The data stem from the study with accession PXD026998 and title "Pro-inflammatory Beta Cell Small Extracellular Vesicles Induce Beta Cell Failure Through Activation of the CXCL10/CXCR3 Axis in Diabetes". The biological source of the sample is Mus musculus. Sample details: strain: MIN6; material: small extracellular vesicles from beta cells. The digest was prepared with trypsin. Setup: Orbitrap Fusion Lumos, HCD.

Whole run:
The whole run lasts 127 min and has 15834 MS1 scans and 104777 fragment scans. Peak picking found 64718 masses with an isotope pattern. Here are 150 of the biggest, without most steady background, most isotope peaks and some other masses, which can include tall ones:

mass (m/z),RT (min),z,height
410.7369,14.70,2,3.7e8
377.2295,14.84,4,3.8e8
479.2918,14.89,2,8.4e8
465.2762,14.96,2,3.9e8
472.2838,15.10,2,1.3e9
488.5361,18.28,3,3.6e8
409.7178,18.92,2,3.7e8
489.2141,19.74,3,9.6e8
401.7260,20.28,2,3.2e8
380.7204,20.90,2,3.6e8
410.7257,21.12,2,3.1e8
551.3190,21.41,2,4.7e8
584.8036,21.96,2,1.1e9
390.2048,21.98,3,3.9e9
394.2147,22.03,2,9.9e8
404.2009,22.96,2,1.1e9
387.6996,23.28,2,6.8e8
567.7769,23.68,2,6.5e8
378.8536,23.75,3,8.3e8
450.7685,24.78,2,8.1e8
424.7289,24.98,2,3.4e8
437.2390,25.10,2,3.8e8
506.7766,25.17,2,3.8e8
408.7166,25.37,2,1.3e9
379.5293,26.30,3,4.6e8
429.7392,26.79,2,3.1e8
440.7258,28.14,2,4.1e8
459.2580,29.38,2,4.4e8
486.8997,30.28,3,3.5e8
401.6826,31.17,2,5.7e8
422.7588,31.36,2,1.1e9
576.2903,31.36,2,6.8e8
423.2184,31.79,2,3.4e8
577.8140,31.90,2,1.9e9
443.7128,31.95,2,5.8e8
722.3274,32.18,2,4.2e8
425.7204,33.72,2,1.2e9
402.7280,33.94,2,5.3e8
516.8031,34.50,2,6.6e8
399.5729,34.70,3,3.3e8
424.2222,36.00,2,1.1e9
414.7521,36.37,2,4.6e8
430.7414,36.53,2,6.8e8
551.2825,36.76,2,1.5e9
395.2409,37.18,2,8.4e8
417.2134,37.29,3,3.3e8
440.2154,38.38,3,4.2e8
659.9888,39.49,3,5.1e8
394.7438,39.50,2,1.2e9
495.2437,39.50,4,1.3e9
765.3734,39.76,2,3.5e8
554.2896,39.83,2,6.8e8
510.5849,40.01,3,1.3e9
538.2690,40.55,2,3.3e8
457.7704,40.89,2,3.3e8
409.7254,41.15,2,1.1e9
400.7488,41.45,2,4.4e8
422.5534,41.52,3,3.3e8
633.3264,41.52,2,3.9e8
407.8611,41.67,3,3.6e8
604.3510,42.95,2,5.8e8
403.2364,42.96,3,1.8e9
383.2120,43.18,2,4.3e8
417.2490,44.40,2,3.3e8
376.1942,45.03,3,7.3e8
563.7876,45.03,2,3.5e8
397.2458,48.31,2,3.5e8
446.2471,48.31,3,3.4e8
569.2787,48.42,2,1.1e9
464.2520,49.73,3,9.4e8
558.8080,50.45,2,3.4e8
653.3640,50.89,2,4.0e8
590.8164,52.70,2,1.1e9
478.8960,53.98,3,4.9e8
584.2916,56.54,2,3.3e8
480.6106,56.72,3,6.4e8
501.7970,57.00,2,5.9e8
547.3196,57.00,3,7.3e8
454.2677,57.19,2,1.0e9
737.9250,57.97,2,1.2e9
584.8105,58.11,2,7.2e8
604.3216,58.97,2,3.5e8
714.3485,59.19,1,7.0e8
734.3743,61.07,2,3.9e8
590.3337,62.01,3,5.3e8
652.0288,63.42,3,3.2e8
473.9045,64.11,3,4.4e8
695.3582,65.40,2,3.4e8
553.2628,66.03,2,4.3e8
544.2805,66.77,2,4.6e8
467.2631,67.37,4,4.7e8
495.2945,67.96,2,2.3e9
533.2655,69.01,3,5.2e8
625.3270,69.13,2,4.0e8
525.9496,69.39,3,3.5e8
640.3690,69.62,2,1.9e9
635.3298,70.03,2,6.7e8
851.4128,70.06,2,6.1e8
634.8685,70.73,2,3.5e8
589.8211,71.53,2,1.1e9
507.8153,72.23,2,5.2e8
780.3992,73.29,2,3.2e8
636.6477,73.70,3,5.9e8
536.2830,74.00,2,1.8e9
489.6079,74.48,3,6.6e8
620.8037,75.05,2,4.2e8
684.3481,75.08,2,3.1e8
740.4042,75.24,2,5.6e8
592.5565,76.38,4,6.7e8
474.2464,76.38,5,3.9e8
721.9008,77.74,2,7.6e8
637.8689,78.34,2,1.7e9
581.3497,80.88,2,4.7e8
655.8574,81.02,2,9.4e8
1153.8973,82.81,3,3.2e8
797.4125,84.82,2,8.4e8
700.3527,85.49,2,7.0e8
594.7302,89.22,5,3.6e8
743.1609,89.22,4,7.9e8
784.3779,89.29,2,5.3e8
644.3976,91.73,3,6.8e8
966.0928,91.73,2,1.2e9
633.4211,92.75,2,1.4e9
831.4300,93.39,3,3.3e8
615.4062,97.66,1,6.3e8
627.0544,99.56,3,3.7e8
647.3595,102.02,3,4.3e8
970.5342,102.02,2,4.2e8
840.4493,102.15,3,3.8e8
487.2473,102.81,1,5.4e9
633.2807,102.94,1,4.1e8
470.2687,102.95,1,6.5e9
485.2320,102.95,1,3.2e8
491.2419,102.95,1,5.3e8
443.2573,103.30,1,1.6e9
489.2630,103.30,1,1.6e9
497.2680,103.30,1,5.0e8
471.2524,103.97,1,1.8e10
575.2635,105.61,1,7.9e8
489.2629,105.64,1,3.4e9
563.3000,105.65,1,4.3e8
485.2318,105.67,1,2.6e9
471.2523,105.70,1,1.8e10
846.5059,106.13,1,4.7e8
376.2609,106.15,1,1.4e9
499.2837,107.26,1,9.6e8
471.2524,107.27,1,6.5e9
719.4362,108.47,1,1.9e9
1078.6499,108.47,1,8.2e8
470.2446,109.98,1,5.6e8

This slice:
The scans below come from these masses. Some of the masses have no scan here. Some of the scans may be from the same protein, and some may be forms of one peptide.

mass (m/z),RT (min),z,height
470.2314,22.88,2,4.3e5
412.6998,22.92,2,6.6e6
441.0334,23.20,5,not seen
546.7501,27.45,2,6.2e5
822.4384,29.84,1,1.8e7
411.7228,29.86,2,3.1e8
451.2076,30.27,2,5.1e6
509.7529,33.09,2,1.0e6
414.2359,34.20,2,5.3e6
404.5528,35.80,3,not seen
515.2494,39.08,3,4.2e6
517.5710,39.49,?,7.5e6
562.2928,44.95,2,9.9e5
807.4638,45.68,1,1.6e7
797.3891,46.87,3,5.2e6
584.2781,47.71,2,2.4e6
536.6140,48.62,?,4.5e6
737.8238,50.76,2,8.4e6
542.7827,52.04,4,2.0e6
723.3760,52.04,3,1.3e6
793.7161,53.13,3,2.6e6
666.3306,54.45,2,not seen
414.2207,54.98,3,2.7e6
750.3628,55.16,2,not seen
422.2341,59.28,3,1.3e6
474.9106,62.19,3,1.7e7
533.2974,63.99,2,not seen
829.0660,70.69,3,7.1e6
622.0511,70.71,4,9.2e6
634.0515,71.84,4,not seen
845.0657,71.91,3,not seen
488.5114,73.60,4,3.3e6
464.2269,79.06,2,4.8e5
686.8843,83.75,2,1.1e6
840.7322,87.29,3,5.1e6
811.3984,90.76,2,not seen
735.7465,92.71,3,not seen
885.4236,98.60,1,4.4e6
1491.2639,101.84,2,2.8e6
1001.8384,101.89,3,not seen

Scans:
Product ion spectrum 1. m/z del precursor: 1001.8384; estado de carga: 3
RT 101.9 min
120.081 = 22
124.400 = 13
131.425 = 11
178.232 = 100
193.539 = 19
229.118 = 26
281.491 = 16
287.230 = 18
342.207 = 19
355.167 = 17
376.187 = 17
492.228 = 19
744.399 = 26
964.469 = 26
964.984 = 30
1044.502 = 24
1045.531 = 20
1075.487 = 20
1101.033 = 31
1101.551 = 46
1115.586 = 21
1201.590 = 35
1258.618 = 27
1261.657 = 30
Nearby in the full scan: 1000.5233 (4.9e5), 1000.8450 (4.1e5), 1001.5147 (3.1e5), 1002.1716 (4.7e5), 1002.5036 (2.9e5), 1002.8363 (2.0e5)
Matched peaks: 744.399 -> y7, 1261.657 -> y12, 964.469 -> y18^2, 1044.502 -> y19^2 +C[+57.0215], 1101.033 -> y20^2 +L, 229.118 -> b2 +EV, 342.207 -> b3 +I, 120.081 -> F immonium
Assignment: EVIFNSLLC[+57.0215]PSVDFVFLGAEDGGQVLR + a sodium ion in place of a proton (+21.982 Da) (site open) (prob. 0.40)

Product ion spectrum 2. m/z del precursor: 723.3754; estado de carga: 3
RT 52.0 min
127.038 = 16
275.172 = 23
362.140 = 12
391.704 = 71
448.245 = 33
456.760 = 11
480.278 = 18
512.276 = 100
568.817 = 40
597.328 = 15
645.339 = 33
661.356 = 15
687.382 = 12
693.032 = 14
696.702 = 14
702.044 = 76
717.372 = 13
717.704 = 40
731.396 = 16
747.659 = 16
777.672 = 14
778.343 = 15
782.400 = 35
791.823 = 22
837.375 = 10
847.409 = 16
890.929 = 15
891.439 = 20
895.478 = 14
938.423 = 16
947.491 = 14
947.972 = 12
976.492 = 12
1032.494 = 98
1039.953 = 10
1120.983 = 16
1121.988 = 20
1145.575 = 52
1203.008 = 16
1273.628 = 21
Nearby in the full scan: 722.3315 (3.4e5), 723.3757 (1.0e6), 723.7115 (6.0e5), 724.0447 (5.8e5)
Matched peaks: 275.172 -> y3 +GAK, 687.382 -> y7, 847.409 -> y8 +C[+57.0215], 1032.494 -> y10 +GQ, 1145.575 -> y11 +I, 1273.628 -> y12 +Q, 645.339 -> b5, 782.400 -> b6 +H, 391.704 -> b6^2, 895.478 -> b7 +I, 448.245 -> b7^2, 512.276 -> b8^2 +Q, 568.817 -> b9^2 +I, 597.328 -> b10^2 +G, 661.356 -> b11^2 +Q, 890.929 -> b15^2, 702.044 -> precursor-CH4SO^3, 717.372 -> precursor-H2O^3, 717.704 -> precursor-NH3^3
Assignment: M[+15.9949]REIVHIQIGQC[+57.0215]GNQIGAK (prob. 0.99)

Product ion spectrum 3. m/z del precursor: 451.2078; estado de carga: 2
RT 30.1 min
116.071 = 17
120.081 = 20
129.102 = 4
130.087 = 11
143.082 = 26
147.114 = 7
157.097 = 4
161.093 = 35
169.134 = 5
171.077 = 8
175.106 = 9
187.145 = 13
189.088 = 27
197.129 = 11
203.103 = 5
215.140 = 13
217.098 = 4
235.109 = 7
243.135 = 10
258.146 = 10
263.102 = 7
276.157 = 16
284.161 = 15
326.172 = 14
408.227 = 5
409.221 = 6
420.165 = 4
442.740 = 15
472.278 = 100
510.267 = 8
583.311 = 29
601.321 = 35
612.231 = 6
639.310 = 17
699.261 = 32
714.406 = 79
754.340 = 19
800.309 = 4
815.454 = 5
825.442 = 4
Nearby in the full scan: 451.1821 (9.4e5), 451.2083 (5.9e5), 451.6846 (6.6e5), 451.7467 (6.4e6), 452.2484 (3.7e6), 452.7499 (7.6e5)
Matched peaks: 409.221 -> y3 +YAR, 510.267 -> y4 +T, 639.310 -> y5 +E, 754.340 -> y6 +D, 263.102 -> b2 +FD, 235.109 -> a2, 120.081 -> F immonium
Assignment: FDETYAR (prob. 0.90)

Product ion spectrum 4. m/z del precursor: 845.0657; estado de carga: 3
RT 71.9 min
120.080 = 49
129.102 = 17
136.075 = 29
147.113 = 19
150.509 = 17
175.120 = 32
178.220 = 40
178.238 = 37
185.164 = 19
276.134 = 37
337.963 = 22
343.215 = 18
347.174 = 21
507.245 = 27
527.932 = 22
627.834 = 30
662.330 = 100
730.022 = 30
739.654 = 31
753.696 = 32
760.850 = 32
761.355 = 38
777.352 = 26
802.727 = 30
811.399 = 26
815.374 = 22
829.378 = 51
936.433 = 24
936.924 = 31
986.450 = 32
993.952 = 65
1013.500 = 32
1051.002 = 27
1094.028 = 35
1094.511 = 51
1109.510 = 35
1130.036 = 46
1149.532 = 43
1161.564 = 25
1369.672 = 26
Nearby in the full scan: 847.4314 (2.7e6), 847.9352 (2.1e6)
Matched peaks: 175.120 -> y1 +R, 662.330 -> y5, 777.352 -> y6 +D, 507.245 -> y8^2 +HV, 627.834 -> y10^2 +KL, 1369.672 -> y11 +D, 993.952 -> y16^2, 1094.028 -> y18^2 +SL, 276.134 -> b3 +GAF, 347.174 -> b4 +A, 1013.500 -> b10, 760.850 -> b14^2, 829.378 -> b15^2 +H, 936.433 -> b17^2 +VD, 120.080 -> F immonium, 761.355 -> b14^2+i
Assignment: GAFASLSELHC[+47.9847]DKLHVDPENFR (prob. 0.90)

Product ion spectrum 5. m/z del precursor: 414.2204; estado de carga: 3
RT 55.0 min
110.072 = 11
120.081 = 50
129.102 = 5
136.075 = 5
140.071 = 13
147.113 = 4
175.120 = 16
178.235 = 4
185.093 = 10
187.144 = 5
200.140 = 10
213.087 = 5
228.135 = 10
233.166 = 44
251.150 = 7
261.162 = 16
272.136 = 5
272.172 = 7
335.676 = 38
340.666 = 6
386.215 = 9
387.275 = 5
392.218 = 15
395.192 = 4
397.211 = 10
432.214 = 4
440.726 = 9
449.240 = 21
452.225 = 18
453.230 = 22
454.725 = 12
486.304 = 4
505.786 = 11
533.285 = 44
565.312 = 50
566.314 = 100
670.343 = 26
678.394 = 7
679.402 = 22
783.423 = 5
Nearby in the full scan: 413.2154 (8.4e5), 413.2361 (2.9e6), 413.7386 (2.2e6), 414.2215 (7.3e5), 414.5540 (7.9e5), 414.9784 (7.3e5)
Matched peaks: 175.120 -> y1 +R, 272.172 -> y2 +P, 386.215 -> y3 +N, 533.285 -> y4 +F, 670.343 -> y5 +H, 335.676 -> y5^2, 783.423 -> y6 +L, 392.218 -> y6^2, 449.240 -> y7^2 +N, 505.786 -> y8^2 +L, 440.726 -> y7-NH3^2, 213.087 -> b2-H2O, 110.072 -> H immonium, 120.081 -> F immonium
Assignment: ETLNLHFNPR (prob. 0.99)

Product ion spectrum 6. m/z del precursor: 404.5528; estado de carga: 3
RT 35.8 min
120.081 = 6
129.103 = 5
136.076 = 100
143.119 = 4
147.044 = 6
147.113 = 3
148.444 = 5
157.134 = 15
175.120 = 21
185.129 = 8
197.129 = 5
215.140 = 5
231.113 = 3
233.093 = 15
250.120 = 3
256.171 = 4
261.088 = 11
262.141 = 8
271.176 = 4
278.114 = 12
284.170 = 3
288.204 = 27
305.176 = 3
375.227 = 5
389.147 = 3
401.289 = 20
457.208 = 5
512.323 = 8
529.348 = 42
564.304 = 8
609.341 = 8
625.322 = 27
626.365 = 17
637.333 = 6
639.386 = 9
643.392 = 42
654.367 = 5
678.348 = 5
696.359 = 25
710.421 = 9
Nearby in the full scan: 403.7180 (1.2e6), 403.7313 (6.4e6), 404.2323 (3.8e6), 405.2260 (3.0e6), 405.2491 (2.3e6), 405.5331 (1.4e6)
Matched peaks: 175.120 -> y1 +R, 288.204 -> y2 +I, 401.289 -> y3 +L, 529.348 -> y4 +Q, 643.392 -> y5 +N, 271.176 -> y2-NH3, 512.323 -> y4-NH3, 626.365 -> y5-NH3
Assignment: NIEDPNQLIR (prob. 0.99)

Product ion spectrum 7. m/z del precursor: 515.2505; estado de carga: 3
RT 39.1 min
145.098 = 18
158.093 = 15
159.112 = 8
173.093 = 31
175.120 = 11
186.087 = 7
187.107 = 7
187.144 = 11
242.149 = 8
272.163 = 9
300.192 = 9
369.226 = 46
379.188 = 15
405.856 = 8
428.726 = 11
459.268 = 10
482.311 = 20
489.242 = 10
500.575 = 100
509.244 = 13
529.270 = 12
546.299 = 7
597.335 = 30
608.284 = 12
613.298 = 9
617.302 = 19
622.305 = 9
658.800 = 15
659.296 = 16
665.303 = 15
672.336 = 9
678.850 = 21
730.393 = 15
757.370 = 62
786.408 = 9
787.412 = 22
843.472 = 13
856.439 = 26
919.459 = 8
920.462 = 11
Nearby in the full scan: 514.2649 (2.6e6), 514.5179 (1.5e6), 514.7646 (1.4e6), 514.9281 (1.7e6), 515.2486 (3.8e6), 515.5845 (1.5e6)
Matched peaks: 175.120 -> y1 +R, 459.268 -> y4 +GVQ, 608.284 -> y11^2, 405.856 -> y11^3, 665.303 -> y12^2 +N, 158.093 -> y1-NH3, 187.144 -> a2, 509.244 -> precursor-H2O^3
Assignment: TLNPEHLGQGGVQR + a calcium ion in place of two protons (+37.947 Da) (site open) (prob. 0.40)

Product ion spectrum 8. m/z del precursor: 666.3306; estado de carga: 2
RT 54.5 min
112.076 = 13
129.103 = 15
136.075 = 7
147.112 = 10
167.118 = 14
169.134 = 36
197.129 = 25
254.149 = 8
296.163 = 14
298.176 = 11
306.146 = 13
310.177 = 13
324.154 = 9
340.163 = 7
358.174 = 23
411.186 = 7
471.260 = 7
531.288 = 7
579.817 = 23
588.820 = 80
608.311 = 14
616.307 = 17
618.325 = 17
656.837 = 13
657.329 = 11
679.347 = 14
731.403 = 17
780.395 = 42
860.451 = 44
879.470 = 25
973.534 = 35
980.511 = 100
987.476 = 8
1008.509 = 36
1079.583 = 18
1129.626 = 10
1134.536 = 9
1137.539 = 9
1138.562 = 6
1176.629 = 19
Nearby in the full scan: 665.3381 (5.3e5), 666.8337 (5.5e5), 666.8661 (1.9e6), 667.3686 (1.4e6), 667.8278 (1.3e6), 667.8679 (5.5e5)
Matched peaks: -
Assignment: no reliable match
Seems to contain ions of: GVPVTVTAGVSMSK (2+), giving 147.112 -> y1, 254.149 -> b3, 608.311 -> y6, 679.347 -> y7, 780.395 -> y8, 980.511 -> y10, 1079.583 -> y11, 1176.629 -> y12

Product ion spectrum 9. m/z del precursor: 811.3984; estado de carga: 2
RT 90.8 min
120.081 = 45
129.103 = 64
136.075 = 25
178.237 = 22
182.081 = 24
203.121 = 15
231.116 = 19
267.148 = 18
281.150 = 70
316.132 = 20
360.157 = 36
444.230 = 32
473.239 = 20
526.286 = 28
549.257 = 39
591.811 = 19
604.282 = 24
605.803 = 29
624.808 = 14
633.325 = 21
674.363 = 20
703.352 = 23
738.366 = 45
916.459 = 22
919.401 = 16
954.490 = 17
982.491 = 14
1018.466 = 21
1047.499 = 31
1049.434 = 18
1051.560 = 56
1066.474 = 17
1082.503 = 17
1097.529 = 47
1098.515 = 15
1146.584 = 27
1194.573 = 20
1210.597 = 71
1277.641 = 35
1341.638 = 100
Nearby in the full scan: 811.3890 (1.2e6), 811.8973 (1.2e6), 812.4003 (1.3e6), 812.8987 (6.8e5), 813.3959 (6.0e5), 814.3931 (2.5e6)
Matched peaks: 182.081 -> y1 +Y, 281.150 -> y2 +V, 738.366 -> b6, 982.491 -> b8 +PF, 549.257 -> b9^2 +D, 1210.597 -> b10 +L, 605.803 -> b10^2, 1341.638 -> b11 +M, 674.363 -> b6-CH4SO, 1277.641 -> b11-CH4SO, 267.148 -> a2, 954.490 -> a8, 203.121 -> internal MV-CO, 231.116 -> internal MV, 316.132 -> internal PAM[+15.9949], 360.157 -> internal PFD, 444.230 -> internal KPAM[+15.9949], 473.239 -> internal PFDL, 604.282 -> internal PFDLM, 703.352 -> internal PFDLMV, 120.081 -> F immonium, 136.075 -> Y immonium
Assignment: FFKPAM[+15.9949]PFDLMVY (prob. 0.98)

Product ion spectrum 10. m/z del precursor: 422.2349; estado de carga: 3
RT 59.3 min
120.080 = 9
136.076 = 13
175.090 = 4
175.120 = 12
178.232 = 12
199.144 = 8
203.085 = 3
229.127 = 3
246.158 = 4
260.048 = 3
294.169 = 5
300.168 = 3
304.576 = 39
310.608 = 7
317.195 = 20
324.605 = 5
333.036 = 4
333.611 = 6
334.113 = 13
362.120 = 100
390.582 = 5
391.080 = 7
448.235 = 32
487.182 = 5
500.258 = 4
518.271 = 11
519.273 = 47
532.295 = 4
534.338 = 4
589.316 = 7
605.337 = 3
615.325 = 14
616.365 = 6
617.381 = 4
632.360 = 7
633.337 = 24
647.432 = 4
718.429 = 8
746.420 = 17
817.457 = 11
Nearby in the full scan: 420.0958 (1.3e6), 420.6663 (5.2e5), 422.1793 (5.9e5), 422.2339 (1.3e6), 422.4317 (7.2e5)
Matched peaks: 175.120 -> y1 +R, 246.158 -> y2 +A, 317.195 -> y3 +A, 448.235 -> y4 +M, 519.273 -> y5 +A, 632.360 -> y6 +L, 532.295 -> b4, 633.337 -> b5 +T, 746.420 -> b6 +L, 817.457 -> b7 +A, 229.127 -> y2-NH3, 300.168 -> y3-NH3, 615.325 -> b5-H2O, 718.429 -> a6, 175.090 -> internal AM-CO, 203.085 -> internal AM, 120.080 -> F immonium
Assignment: LRDFTLAMAAR (prob. 0.99)

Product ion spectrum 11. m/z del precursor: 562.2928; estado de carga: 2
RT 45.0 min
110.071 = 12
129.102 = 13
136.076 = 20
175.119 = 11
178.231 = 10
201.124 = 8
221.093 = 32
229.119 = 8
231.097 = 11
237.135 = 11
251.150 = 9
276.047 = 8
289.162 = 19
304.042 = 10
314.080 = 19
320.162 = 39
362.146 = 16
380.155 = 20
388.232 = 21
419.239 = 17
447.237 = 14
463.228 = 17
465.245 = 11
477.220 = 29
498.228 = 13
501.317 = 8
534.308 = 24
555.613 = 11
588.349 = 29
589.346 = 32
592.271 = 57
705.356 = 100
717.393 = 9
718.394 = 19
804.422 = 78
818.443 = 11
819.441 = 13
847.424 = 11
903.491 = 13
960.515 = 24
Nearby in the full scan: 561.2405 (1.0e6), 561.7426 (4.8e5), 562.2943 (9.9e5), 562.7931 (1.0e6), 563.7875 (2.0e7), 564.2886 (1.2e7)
Matched peaks: 175.119 -> y1 +R, 592.271 -> y6, 705.356 -> y7 +L, 804.422 -> y8 +V, 903.491 -> y9 +V, 960.515 -> y10 +G, 221.093 -> b2 +YG, 320.162 -> b3 +V, 201.124 -> internal LD-CO, 229.119 -> internal LD, 136.076 -> Y immonium
Assignment: YGVVLDAGSSR (prob. 0.99)

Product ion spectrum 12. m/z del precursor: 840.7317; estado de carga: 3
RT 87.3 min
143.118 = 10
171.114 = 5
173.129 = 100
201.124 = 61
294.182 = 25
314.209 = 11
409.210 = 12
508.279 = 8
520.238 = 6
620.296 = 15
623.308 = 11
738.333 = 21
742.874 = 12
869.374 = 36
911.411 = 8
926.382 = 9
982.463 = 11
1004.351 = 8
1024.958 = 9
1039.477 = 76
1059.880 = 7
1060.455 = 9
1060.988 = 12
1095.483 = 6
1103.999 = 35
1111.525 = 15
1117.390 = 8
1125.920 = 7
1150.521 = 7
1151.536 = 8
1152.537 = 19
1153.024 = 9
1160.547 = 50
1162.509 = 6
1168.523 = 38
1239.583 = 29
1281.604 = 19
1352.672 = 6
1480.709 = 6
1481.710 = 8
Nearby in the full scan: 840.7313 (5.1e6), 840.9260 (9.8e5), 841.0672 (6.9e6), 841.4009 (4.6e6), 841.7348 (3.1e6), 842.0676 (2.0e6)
Matched peaks: 294.182 -> y2 +FK, 409.210 -> y3 +D, 508.279 -> y4 +V, 623.308 -> y5 +D, 738.333 -> y6 +D, 869.374 -> y7 +M, 982.463 -> y8 +L, 1039.477 -> y9 +G, 520.238 -> y9^2, 1168.523 -> y10 +E, 1281.604 -> y11 +I, 1480.709 -> y13 +AQ, 1024.958 -> y18^2, 1103.999 -> y20^2 +SA, 1160.547 -> y21^2 +L, 201.124 -> b2 +TV, 314.209 -> b3 +L, 1111.525 -> b11, 1239.583 -> b12 +Q, 620.296 -> b12^2, 1352.672 -> b13 +I, 1481.710 -> b14 +E, 1150.521 -> y10-H2O, 1095.483 -> y20-NH3^2, 1151.536 -> y21-H2O^2, 173.129 -> a2, 143.118 -> internal GL-CO, 171.114 -> internal GL
Assignment: TVLSANADHMAQIEGLMDDVDFK (prob. 0.99)

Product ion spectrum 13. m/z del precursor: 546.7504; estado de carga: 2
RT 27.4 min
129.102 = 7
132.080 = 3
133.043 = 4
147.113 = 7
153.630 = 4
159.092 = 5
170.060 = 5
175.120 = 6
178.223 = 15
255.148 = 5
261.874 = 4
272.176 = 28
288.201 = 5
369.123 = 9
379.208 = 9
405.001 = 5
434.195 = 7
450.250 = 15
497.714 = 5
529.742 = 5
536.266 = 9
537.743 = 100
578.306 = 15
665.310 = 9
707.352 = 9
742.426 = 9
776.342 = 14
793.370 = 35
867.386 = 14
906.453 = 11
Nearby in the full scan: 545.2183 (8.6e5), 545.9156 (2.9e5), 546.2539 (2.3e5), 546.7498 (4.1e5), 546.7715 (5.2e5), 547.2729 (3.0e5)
Matched peaks: 175.120 -> y1 +R, 379.208 -> y3 +GF, 450.250 -> y4 +A, 578.306 -> y5 +Q, 707.352 -> y6 +E, 867.386 -> y7 +C[+57.0215], 434.195 -> y7^2, 369.123 -> b3-NH3, 537.743 -> precursor-H2O^2, 133.043 -> C(cam) immonium
Assignment: QPC[+57.0215]EQAGFR (prob. 0.99)

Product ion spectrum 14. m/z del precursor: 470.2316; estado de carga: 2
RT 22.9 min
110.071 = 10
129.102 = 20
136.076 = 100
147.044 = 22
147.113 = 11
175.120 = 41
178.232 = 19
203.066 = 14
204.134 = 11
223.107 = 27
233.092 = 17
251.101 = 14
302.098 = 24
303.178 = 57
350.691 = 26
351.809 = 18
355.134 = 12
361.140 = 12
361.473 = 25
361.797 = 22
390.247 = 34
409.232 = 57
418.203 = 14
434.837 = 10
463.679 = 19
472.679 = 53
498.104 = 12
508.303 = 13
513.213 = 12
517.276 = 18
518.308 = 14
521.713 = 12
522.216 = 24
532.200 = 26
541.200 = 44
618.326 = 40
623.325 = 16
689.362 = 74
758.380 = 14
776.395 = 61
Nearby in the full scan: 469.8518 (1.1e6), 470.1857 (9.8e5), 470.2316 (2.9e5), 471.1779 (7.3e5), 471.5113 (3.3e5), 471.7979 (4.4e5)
Matched peaks: 175.120 -> y1 +R, 303.178 -> y2 +Q, 418.203 -> y3 +D, 517.276 -> y4 +V, 618.326 -> y5 +T, 689.362 -> y6 +A, 776.395 -> y7 +S, 251.101 -> b2 +YS, 758.380 -> y7-H2O, 233.092 -> b2-H2O, 223.107 -> a2, 136.076 -> Y immonium
Assignment: YSATVDQR (prob. 0.99)

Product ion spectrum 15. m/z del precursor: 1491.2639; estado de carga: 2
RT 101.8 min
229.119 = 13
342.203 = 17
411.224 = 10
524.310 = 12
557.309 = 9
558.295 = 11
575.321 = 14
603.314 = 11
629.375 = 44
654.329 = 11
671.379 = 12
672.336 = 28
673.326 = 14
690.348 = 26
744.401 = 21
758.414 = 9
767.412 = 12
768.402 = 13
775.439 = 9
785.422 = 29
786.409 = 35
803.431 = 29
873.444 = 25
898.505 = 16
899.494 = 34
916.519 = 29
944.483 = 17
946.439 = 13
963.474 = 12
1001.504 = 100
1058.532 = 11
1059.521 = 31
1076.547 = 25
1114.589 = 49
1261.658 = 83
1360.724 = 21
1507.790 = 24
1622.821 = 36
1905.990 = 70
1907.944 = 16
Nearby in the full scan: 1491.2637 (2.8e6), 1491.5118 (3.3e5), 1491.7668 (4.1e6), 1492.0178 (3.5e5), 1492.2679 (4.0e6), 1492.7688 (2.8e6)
Matched peaks: 629.375 -> y6, 744.401 -> y7 +D, 873.444 -> y8 +E, 944.483 -> y9 +A, 1001.504 -> y10 +G, 1114.589 -> y11 +L, 1261.658 -> y12 +F, 1360.724 -> y13 +V, 1507.790 -> y14 +F, 1622.821 -> y15 +D, 1905.990 -> y18 +PSV, 229.119 -> b2 +EV, 342.203 -> b3 +I, 603.314 -> b5 +FN, 690.348 -> b6 +S, 803.431 -> b7 +L, 916.519 -> b8 +L, 1076.547 -> b9 +C[+57.0215], 672.336 -> b6-H2O, 673.326 -> b6-NH3, 785.422 -> b7-H2O, 786.409 -> b7-NH3, 898.505 -> b8-H2O, 899.494 -> b8-NH3, 1058.532 -> b9-H2O, 1059.521 -> b9-NH3, 575.321 -> a5, 775.439 -> a7
Assignment: EVIFNSLLC[+57.0215]PSVDFVFLGAEDGGQVLR (prob. 0.99)

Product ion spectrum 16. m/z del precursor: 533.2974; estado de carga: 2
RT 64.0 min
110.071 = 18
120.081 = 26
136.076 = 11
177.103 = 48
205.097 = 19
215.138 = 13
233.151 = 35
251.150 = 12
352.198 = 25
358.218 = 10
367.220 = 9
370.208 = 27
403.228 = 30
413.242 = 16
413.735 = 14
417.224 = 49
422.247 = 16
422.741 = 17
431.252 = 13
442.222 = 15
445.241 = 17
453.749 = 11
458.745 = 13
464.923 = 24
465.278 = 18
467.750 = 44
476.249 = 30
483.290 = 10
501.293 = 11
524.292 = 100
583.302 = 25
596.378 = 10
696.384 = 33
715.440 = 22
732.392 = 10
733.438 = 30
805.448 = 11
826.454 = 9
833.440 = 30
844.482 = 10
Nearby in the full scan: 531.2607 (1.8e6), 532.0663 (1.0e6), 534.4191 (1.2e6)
Matched peaks: 233.151 -> y2 +TL, 370.208 -> y3 +H, 483.290 -> y4 +L, 596.378 -> y5 +L, 733.438 -> y6 +H, 367.220 -> y6^2, 431.252 -> y7^2 +Q, 205.097 -> b2 +GF, 583.302 -> b5 +QHL, 696.384 -> b6 +L, 833.440 -> b7 +H, 417.224 -> b7^2, 467.750 -> b8^2 +T, 215.138 -> y2-H2O, 352.198 -> y3-H2O, 465.278 -> y4-H2O, 358.218 -> y6-H2O^2, 844.482 -> y7-NH3, 422.247 -> y7-H2O^2, 422.741 -> y7-NH3^2, 458.745 -> b8-H2O^2, 177.103 -> a2, 805.448 -> a7, 524.292 -> precursor-H2O^2, 251.150 -> internal HL, 501.293 -> internal HLLH, 110.071 -> H immonium, 120.081 -> F immonium
Assignment: GFQHLLHTL (prob. 0.99)

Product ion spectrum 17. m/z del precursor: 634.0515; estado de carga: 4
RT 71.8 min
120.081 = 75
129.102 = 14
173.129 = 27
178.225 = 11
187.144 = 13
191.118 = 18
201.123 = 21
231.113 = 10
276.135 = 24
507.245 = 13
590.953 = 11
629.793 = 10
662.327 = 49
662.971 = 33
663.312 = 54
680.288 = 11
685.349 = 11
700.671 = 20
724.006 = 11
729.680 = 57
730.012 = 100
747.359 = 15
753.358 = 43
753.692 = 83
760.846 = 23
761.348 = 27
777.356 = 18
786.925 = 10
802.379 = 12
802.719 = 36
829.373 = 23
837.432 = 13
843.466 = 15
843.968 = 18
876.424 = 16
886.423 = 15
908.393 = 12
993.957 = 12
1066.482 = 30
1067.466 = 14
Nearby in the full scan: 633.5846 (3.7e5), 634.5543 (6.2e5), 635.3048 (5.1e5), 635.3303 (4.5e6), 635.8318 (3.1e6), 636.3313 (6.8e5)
Same neutral mass as scan 4, at another charge and at about the same time. Shared peaks include scan 4's b3, y5, y6, y8^2 and y16^2.
Matched peaks: 662.327 -> y5, 777.356 -> y6 +D, 876.424 -> y7 +V, 507.245 -> y8^2 +H, 685.349 -> y11^2 +DKL, 590.953 -> y14^3 +LHC[+47.9847], 993.957 -> y16^2 +SE, 662.971 -> y16^3, 700.671 -> y17^3 +L, 729.680 -> y18^3 +S, 753.358 -> y19^3 +A, 802.379 -> y20^3 +F, 276.135 -> b3 +GAF, 629.793 -> precursor-NH3^4, 173.129 -> internal SL-CO, 201.123 -> internal SL, 120.081 -> F immonium, 663.312 -> y16^3+i, 730.012 -> y18^3+i, 753.692 -> y19^3+i
Assignment: GAFASLSELHC[+47.9847]DKLHVDPENFR (prob. 0.90)

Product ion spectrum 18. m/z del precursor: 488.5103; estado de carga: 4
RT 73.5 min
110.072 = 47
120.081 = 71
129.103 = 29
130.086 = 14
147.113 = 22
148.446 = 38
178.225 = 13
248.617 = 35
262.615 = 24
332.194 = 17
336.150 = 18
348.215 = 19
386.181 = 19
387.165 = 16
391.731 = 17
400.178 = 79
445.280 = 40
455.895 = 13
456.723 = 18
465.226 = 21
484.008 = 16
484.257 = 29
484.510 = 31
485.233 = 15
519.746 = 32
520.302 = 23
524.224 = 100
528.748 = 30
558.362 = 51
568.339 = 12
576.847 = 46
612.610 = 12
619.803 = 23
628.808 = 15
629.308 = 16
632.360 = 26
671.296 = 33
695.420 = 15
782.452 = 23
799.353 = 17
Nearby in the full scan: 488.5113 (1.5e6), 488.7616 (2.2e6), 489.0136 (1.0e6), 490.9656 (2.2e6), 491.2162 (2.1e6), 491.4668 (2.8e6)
Matched peaks: 147.113 -> y1 +K, 332.194 -> y3 +NA, 445.280 -> y4 +L, 558.362 -> y5 +L, 695.420 -> y6 +H, 348.215 -> y6^2, 782.452 -> y7 +S, 391.731 -> y7^2, 520.302 -> y10^2 +GSL, 576.847 -> y11^2 +L, 387.165 -> b3 +DRD, 524.224 -> b4 +H, 262.615 -> b4^2, 671.296 -> b5 +F, 336.150 -> b5^2, 799.353 -> b6 +Q, 400.178 -> b6^2, 456.723 -> b7^2 +L, 485.233 -> b8^2 +G, 528.748 -> b9^2 +S, 628.808 -> b11^2 +LS, 465.226 -> b12^3 +H, 129.103 -> y1-H2O, 130.086 -> y1-NH3, 632.360 -> y12-NH3^2, 519.746 -> b9-H2O^2, 619.803 -> b11-H2O^2, 484.008 -> precursor-H2O^4, 484.257 -> precursor-NH3^4, 110.072 -> H immonium, 120.081 -> F immonium, 484.510 -> precursor-NH3^4+i, 629.308 -> b11^2+i
Assignment: DRDHFQLGSLSHLLNAK (prob. 0.99)

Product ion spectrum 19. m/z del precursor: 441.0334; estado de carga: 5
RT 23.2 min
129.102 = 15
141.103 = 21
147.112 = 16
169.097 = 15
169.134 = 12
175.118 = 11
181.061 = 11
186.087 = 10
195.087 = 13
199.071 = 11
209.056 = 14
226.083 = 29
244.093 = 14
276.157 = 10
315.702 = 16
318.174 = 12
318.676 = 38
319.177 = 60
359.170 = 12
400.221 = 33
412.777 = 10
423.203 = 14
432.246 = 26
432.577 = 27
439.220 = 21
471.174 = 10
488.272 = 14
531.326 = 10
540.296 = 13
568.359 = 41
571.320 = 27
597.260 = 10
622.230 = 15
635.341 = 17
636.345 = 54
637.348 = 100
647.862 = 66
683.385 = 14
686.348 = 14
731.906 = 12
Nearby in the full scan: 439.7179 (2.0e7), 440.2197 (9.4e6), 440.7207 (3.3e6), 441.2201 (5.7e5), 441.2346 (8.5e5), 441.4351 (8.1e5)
Matched peaks: 175.118 -> y1 +R, 568.359 -> y5, 412.777 -> y7^2 +KK, 647.862 -> y11^2, 432.246 -> y11^3, 683.385 -> y12^2 +A, 731.906 -> y13^2 +P, 488.272 -> y13^3, 186.087 -> b2 +GQ, 597.260 -> b7, 471.174 -> internal PEED, 432.577 -> y11^3+i
Assignment: GQAGPEGAAPAPEEDKKPKPAR (prob. 0.90)

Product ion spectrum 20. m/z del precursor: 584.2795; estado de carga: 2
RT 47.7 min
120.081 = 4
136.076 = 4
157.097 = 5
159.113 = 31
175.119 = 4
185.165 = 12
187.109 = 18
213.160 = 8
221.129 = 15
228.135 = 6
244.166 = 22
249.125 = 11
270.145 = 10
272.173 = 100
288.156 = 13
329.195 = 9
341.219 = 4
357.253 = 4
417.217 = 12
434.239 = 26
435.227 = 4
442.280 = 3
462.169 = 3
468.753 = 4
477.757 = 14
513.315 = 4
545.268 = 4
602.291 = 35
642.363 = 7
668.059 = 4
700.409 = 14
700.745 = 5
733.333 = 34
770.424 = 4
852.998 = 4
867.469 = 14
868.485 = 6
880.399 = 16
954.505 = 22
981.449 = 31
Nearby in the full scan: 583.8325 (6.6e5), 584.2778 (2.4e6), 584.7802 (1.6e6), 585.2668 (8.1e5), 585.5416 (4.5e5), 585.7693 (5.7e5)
Matched peaks: 175.119 -> y1 +R, 272.173 -> y2 +P, 545.268 -> y5 +TGD, 602.291 -> y6 +G, 733.333 -> y7 +M, 880.399 -> y8 +F, 981.449 -> y9 +T, 187.109 -> b2 +SV, 288.156 -> b3 +T, 435.227 -> b4 +F, 270.145 -> b3-H2O, 417.217 -> b4-H2O, 159.113 -> a2, 221.129 -> internal TF-CO, 249.125 -> internal TF, 120.081 -> F immonium
Assignment: SVTFMGTGDPR (prob. 0.99)
Further peaks fit a co-eluting peptide: IVSPQEALPGR (2+), giving 213.160 -> b2, 329.195 -> y3, 442.280 -> y4, 513.315 -> y5, 642.363 -> y6, 867.469 -> y8, 954.505 -> y9

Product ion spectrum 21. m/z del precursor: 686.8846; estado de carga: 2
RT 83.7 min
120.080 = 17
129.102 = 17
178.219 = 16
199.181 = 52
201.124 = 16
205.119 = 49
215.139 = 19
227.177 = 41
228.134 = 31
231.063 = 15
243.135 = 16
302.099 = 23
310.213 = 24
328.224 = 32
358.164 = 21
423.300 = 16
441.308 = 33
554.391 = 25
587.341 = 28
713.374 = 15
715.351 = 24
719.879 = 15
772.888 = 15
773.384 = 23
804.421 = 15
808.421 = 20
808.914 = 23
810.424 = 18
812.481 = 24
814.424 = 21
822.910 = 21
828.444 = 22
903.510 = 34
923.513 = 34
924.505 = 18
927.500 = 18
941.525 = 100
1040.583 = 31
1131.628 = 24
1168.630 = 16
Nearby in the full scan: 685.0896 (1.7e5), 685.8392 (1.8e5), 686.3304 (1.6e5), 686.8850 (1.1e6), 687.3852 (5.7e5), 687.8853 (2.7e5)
Matched peaks: 205.119 -> y2 +VS, 227.177 -> b2 +II, 328.224 -> b3 +T, 441.308 -> b4 +I, 554.391 -> b5 +L, 812.481 -> b7 +EE, 941.525 -> b8 +E, 1040.583 -> b9 +V, 1168.630 -> b10 +Q, 310.213 -> b3-H2O, 423.300 -> b4-H2O, 923.513 -> b8-H2O, 199.181 -> a2, 215.139 -> internal IT, 228.134 -> internal VQ, 243.135 -> internal LE, 358.164 -> internal EEV
Assignment: IITILEEEVQVS (prob. 0.99)

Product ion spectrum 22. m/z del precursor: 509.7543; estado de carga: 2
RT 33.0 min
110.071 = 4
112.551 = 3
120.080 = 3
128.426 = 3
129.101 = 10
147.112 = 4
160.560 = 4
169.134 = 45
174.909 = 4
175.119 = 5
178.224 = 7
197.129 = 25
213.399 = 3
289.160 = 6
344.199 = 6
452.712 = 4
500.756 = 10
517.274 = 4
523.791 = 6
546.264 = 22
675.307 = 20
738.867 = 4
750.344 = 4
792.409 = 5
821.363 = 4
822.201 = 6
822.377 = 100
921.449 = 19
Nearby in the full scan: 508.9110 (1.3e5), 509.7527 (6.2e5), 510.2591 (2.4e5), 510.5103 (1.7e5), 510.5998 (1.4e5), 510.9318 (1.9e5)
Matched peaks: 175.119 -> y1 +R, 289.160 -> y3 +GG, 546.264 -> y6 +GAE, 675.307 -> y7 +E, 822.377 -> y8 +F, 921.449 -> y9 +V, 197.129 -> b2 +PV, 344.199 -> b3 +F, 452.712 -> y9-NH3^2, 169.134 -> a2, 120.080 -> F immonium
Assignment: PVFEGAEGGR (prob. 0.99)

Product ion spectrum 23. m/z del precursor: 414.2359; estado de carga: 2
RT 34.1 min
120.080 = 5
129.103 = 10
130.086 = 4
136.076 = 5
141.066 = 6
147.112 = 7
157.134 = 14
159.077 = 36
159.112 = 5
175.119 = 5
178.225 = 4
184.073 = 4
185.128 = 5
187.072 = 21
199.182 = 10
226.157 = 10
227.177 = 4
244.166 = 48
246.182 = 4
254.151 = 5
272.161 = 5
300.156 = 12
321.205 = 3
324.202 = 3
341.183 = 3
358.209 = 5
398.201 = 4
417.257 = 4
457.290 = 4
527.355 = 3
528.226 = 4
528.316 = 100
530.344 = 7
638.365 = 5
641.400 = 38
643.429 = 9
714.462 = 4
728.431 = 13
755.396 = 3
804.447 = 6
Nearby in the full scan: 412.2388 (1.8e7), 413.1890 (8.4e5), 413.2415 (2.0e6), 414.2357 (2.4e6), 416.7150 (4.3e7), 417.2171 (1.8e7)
Matched peaks: 147.112 -> y1 +K, 244.166 -> y2 +P, 358.209 -> y3 +N, 528.316 -> y5 +LG, 641.400 -> y6 +I, 321.205 -> y6^2, 187.072 -> b2 +DA, 300.156 -> b3 +I, 129.103 -> y1-H2O, 130.086 -> y1-NH3, 226.157 -> y2-H2O, 341.183 -> y3-NH3, 398.201 -> y4-NH3, 159.077 -> a2, 272.161 -> a3, 157.134 -> internal AI-CO, 185.128 -> internal AI, 199.182 -> internal IL-CO, 227.177 -> internal IL
Assignment: DAILGNPK (prob. 0.98)

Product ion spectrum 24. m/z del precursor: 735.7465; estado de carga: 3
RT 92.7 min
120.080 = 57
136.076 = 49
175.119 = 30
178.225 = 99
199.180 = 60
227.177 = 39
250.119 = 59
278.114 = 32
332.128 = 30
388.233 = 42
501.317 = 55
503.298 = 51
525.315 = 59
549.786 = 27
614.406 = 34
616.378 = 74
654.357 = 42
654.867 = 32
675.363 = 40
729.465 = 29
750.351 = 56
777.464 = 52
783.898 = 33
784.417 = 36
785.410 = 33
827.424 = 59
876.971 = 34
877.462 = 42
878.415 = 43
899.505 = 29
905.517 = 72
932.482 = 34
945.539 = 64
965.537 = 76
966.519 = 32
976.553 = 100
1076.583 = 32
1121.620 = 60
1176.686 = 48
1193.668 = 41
Matched peaks: 175.119 -> y1 +R, 388.233 -> y3 +NV, 501.317 -> y4 +I, 614.406 -> y5 +L, 777.464 -> y6 +Y, 905.517 -> y7 +Q, 976.553 -> y8 +A, 1176.686 -> y10 +SL, 136.076 -> Y immonium
Assignment: QVTITGSAASISLAQYLINVR (prob. 0.90)

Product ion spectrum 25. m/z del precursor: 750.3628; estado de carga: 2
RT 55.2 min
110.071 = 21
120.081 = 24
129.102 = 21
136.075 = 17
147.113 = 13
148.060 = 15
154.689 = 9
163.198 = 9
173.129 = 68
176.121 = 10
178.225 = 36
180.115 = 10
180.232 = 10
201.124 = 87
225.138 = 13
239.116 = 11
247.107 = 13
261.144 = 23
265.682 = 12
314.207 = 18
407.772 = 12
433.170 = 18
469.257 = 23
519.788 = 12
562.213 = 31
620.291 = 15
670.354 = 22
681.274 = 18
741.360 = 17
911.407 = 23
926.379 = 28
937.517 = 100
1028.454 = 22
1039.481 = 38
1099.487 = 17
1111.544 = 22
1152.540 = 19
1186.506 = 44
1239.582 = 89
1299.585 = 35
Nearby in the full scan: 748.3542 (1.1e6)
Relative to scan 12, the neutral mass is about 1020.46 Da lighter. The peaks in common include scan 12's b2, b3, b12 and b12^2. Shifted by that mass: scan 12's y10 to 148.060 (y1 here), y11 to 261.144 (y2 here).
Matched peaks: 148.060 -> y1 +E, 261.144 -> y2 +I, 1028.454 -> y9, 1099.487 -> y10 +A, 1186.506 -> y11 +S, 1299.585 -> y12 +L, 201.124 -> b2 +TV, 314.207 -> b3 +L, 1239.582 -> b12, 620.291 -> b12^2, 173.129 -> a2, 741.360 -> precursor-H2O^2, 110.071 -> H immonium
Assignment: TVLSANADHMAQIE (prob. 0.90)

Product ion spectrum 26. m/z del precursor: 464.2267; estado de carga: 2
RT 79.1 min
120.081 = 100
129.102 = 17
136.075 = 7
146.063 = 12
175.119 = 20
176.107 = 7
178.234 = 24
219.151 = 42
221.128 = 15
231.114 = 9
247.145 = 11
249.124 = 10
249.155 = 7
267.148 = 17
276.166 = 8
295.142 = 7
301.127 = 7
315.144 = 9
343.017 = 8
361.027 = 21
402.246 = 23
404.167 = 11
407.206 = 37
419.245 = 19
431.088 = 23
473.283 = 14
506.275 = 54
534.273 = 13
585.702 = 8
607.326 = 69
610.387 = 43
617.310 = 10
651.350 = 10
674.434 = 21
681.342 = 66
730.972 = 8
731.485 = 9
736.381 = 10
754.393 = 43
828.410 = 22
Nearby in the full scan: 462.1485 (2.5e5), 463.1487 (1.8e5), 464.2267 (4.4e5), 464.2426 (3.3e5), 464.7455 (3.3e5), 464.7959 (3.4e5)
Matched peaks: 175.119 -> y1 +R, 276.166 -> y2 +T, 407.206 -> y3 +M, 506.275 -> y4 +V, 607.326 -> y5 +T, 754.393 -> y6 +F, 736.381 -> y6-H2O, 404.167 -> b3-H2O, 146.063 -> a1, 221.128 -> internal FT-CO, 231.114 -> internal VM, 249.124 -> internal FT, 120.081 -> F immonium
Assignment: [+42.0106]-MFTVMTR (prob. 0.99)

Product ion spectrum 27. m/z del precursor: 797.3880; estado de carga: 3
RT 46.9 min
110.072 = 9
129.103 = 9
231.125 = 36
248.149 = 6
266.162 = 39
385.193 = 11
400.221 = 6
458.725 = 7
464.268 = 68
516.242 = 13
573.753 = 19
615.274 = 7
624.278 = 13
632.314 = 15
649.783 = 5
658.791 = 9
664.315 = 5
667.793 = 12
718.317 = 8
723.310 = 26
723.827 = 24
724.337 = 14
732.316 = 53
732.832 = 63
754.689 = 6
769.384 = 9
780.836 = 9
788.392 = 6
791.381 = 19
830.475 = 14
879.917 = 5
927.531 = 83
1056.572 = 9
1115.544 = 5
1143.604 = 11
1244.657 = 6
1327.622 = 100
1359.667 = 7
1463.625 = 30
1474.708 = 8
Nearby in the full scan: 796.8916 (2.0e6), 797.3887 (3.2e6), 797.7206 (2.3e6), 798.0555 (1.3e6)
Matched peaks: 830.475 -> y7, 927.531 -> y8 +P, 464.268 -> y8^2, 1056.572 -> y9 +E, 1143.604 -> y10 +S, 1244.657 -> y11 +T, 1359.667 -> y12 +D, 1474.708 -> y13 +D, 879.917 -> y15^2 +HF, 632.314 -> b5, 769.384 -> b6 +H, 385.193 -> b6^2, 458.725 -> b7^2 +F, 516.242 -> b8^2 +D, 573.753 -> b9^2 +D, 624.278 -> b10^2 +T, 667.793 -> b11^2 +S, 1463.625 -> b12 +E, 732.316 -> b12^2, 780.836 -> b13^2 +P, 129.103 -> y1-H2O, 615.274 -> b10-H2O^2, 658.791 -> b11-H2O^2, 723.310 -> b12-H2O^2, 791.381 -> precursor-H2O^3, 110.072 -> H immonium
Assignment: NRDFVHFDDTSEPPTETVRK (prob. 0.90)

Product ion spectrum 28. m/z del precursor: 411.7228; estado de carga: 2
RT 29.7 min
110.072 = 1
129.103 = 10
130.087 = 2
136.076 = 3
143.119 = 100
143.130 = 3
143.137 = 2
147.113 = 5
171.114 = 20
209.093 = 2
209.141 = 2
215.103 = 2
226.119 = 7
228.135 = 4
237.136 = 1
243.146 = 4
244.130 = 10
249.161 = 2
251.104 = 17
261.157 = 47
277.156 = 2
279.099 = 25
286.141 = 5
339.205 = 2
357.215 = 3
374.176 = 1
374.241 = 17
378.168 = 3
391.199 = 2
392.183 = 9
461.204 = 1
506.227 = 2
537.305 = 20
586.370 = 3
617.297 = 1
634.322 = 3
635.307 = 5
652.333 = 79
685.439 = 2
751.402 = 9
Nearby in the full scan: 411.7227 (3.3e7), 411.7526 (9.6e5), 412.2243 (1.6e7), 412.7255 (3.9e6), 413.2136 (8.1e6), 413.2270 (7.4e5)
Matched peaks: 147.113 -> y1 +K, 261.157 -> y2 +N, 374.241 -> y3 +I, 537.305 -> y4 +Y, 652.333 -> y5 +D, 751.402 -> y6 +V, 171.114 -> b2 +AV, 286.141 -> b3 +D, 129.103 -> y1-H2O, 130.087 -> y1-NH3, 243.146 -> y2-H2O, 244.130 -> y2-NH3, 357.215 -> y3-NH3, 634.322 -> y5-H2O, 635.307 -> y5-NH3, 143.119 -> a2, 215.103 -> internal VD, 228.135 -> internal IN, 249.161 -> internal YI-CO, 251.104 -> internal DY-CO, 277.156 -> internal YI, 279.099 -> internal DY, 378.168 -> internal VDY, 391.199 -> internal YIN, 392.183 -> internal DYI, 506.227 -> internal DYIN, 136.076 -> Y immonium
Assignment: AVDYINK (prob. 0.99)

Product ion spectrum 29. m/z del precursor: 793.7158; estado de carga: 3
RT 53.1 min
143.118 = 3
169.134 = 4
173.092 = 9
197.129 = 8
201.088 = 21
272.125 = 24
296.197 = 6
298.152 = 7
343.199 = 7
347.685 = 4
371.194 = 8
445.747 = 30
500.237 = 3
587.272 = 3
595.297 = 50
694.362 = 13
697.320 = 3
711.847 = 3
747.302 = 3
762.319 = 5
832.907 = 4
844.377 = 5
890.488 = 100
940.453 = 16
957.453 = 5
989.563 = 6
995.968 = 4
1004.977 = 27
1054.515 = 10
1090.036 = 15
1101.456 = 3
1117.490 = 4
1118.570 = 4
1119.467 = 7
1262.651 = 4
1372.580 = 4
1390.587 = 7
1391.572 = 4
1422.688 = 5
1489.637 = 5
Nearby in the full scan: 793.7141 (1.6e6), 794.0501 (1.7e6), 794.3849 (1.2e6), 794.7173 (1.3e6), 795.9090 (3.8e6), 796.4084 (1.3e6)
Matched peaks: 595.297 -> y5, 298.152 -> y5^2, 694.362 -> y6 +V, 347.685 -> y6^2, 890.488 -> y8 +PV, 445.747 -> y8^2, 989.563 -> y9 +V, 1262.651 -> y12 +GSE, 1422.688 -> y13 +C[+57.0215], 711.847 -> y13^2, 832.907 -> y15^2 +EL, 940.453 -> y17^2 +SQ, 1004.977 -> y18^2 +E, 1054.515 -> y19^2 +V, 1090.036 -> y20^2 +A, 201.088 -> b2 +AE, 272.125 -> b3 +A, 371.194 -> b4 +V, 500.237 -> b5 +E, 587.272 -> b6 +S, 844.377 -> b8 +QE, 957.453 -> b9 +L, 1117.490 -> b10 +C[+57.0215], 1390.587 -> b13 +GSE, 1489.637 -> b14 +V, 995.968 -> y18-H2O^2, 697.320 -> b7-H2O, 1372.580 -> b13-H2O, 173.092 -> a2, 343.199 -> a4, 169.134 -> internal VP-CO, 197.129 -> internal VP, 296.197 -> internal VPV
Assignment: AEAVESQELC[+57.0215]GSEVPVVPEHGR (prob. 0.99)

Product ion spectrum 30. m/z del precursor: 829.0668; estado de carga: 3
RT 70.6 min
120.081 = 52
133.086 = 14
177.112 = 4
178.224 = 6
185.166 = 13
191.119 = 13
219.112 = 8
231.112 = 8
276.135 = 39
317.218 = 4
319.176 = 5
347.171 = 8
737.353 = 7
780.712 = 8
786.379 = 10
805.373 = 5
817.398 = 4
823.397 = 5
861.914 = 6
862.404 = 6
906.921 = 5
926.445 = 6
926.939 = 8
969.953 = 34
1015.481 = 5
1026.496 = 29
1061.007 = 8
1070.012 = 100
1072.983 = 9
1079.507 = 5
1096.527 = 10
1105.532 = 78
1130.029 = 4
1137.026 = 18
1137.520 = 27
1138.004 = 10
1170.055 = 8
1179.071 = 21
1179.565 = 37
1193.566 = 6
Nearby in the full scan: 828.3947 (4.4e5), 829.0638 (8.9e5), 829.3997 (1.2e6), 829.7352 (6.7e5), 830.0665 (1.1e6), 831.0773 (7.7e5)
Relative to scan 4, the neutral mass is about 48.00 Da lighter. Shared peaks include scan 4's b3 and b4. Shifted by that mass, divided by the ion's charge: scan 4's y16^2 to 969.953, y18^2 to 1070.012.
Matched peaks: 805.373 -> y13^2, 861.914 -> y14^2 +L, 926.445 -> y15^2 +E, 969.953 -> y16^2 +S, 1026.496 -> y17^2 +L, 1070.012 -> y18^2 +S, 1105.532 -> y19^2 +A, 737.353 -> y19^3, 1179.071 -> y20^2 +F, 786.379 -> y20^3, 276.135 -> b3 +GAF, 347.171 -> b4 +A, 1061.007 -> y18-H2O^2, 1096.527 -> y19-H2O^2, 1170.055 -> y20-H2O^2, 319.176 -> a4, 823.397 -> precursor-NH3^3, 191.119 -> internal AF-CO, 219.112 -> internal AF, 120.081 -> F immonium, 926.939 -> y15^2+i, 1179.565 -> y20^2+i
Assignment: GAFASLSELHCDKLHVDPENFR (prob. 0.90)

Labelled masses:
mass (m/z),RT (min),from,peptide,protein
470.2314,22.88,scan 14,YSATVDQR,Psmd12
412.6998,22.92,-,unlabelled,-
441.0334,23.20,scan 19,GQAGPEGAAPAPEEDKKPKPAR,Hyou1
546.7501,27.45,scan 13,QPC[+57.0215]EQAGFR,Entpd3
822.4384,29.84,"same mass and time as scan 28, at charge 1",AVDYINK,-
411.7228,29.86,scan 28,AVDYINK,-
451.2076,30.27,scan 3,FDETYAR,Entpd3
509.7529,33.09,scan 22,PVFEGAEGGR,Iap
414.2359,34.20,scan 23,DAILGNPK,-
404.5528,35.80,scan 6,NIEDPNQLIR,a variant or close relative of Ap3b2
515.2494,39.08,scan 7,"TLNPEHLGQGGVQR and a calcium ion in place of two protons (+37.947 Da), position not fixed by the fragments (only a guess)",-
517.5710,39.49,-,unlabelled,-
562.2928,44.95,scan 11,YGVVLDAGSSR,Entpd3
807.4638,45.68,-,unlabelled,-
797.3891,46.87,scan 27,NRDFVHFDDTSEPPTETVRK,-
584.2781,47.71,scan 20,SVTFMGTGDPR,Entpd3
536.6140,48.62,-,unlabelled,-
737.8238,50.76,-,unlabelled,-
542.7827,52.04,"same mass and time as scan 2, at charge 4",M[+15.9949]REIVHIQIGQC[+57.0215]GNQIGAK,-
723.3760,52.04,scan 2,M[+15.9949]REIVHIQIGQC[+57.0215]GNQIGAK,-
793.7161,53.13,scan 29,AEAVESQELC[+57.0215]GSEVPVVPEHGR,-
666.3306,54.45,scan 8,unlabelled,-
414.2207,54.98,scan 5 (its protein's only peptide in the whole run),ETLNLHFNPR,Lgals2 (rests on one peptide)
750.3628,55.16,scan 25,TVLSANADHMAQIE,Hyou1
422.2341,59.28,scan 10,LRDFTLAMAAR,-
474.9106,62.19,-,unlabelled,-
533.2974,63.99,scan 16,GFQHLLHTL,-
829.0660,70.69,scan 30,GAFASLSELHCDKLHVDPENFR,-
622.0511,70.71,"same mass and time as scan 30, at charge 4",GAFASLSELHCDKLHVDPENFR,-
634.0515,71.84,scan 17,GAFASLSELHC[+47.9847]DKLHVDPENFR,-
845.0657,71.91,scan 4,GAFASLSELHC[+47.9847]DKLHVDPENFR,-
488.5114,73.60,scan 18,DRDHFQLGSLSHLLNAK,Ap3b2
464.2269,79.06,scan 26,[+42.0106]-MFTVMTR,Entpd3
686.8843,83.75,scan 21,IITILEEEVQVS,-
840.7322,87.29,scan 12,TVLSANADHMAQIEGLMDDVDFK,Hyou1
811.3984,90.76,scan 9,FFKPAM[+15.9949]PFDLMVY,-
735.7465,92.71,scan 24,QVTITGSAASISLAQYLINVR,Pcbp2
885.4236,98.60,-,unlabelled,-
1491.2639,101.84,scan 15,EVIFNSLLC[+57.0215]PSVDFVFLGAEDGGQVLR,-
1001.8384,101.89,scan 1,EVIFNSLLC[+57.0215]PSVDFVFLGAEDGGQVLR with a sodium ion in place of a proton (+21.982 Da); the site is not settled (only a guess),-

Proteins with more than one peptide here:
- Scans 3, 11, 13, 20 and 26: 5 peptides of Ectonucleoside triphosphate diphosphohydrolase 3 (Entpd3, Q8BFW6). These scans cover residues 1-16, 57-67, 322-332 and 413-419 of its 529 residues.
- Scans 6 and 18: 2 peptides of AP-3 complex subunit beta-2 (Ap3b2, Q9JME5) or of its close relatives.
- Scans 12, 19 and 25: 3 peptides of Hypoxia up-regulated protein 1 (Hyou1, Q9JKR6). These scans cover residues 318-340 and 670-691 of its 999 residues.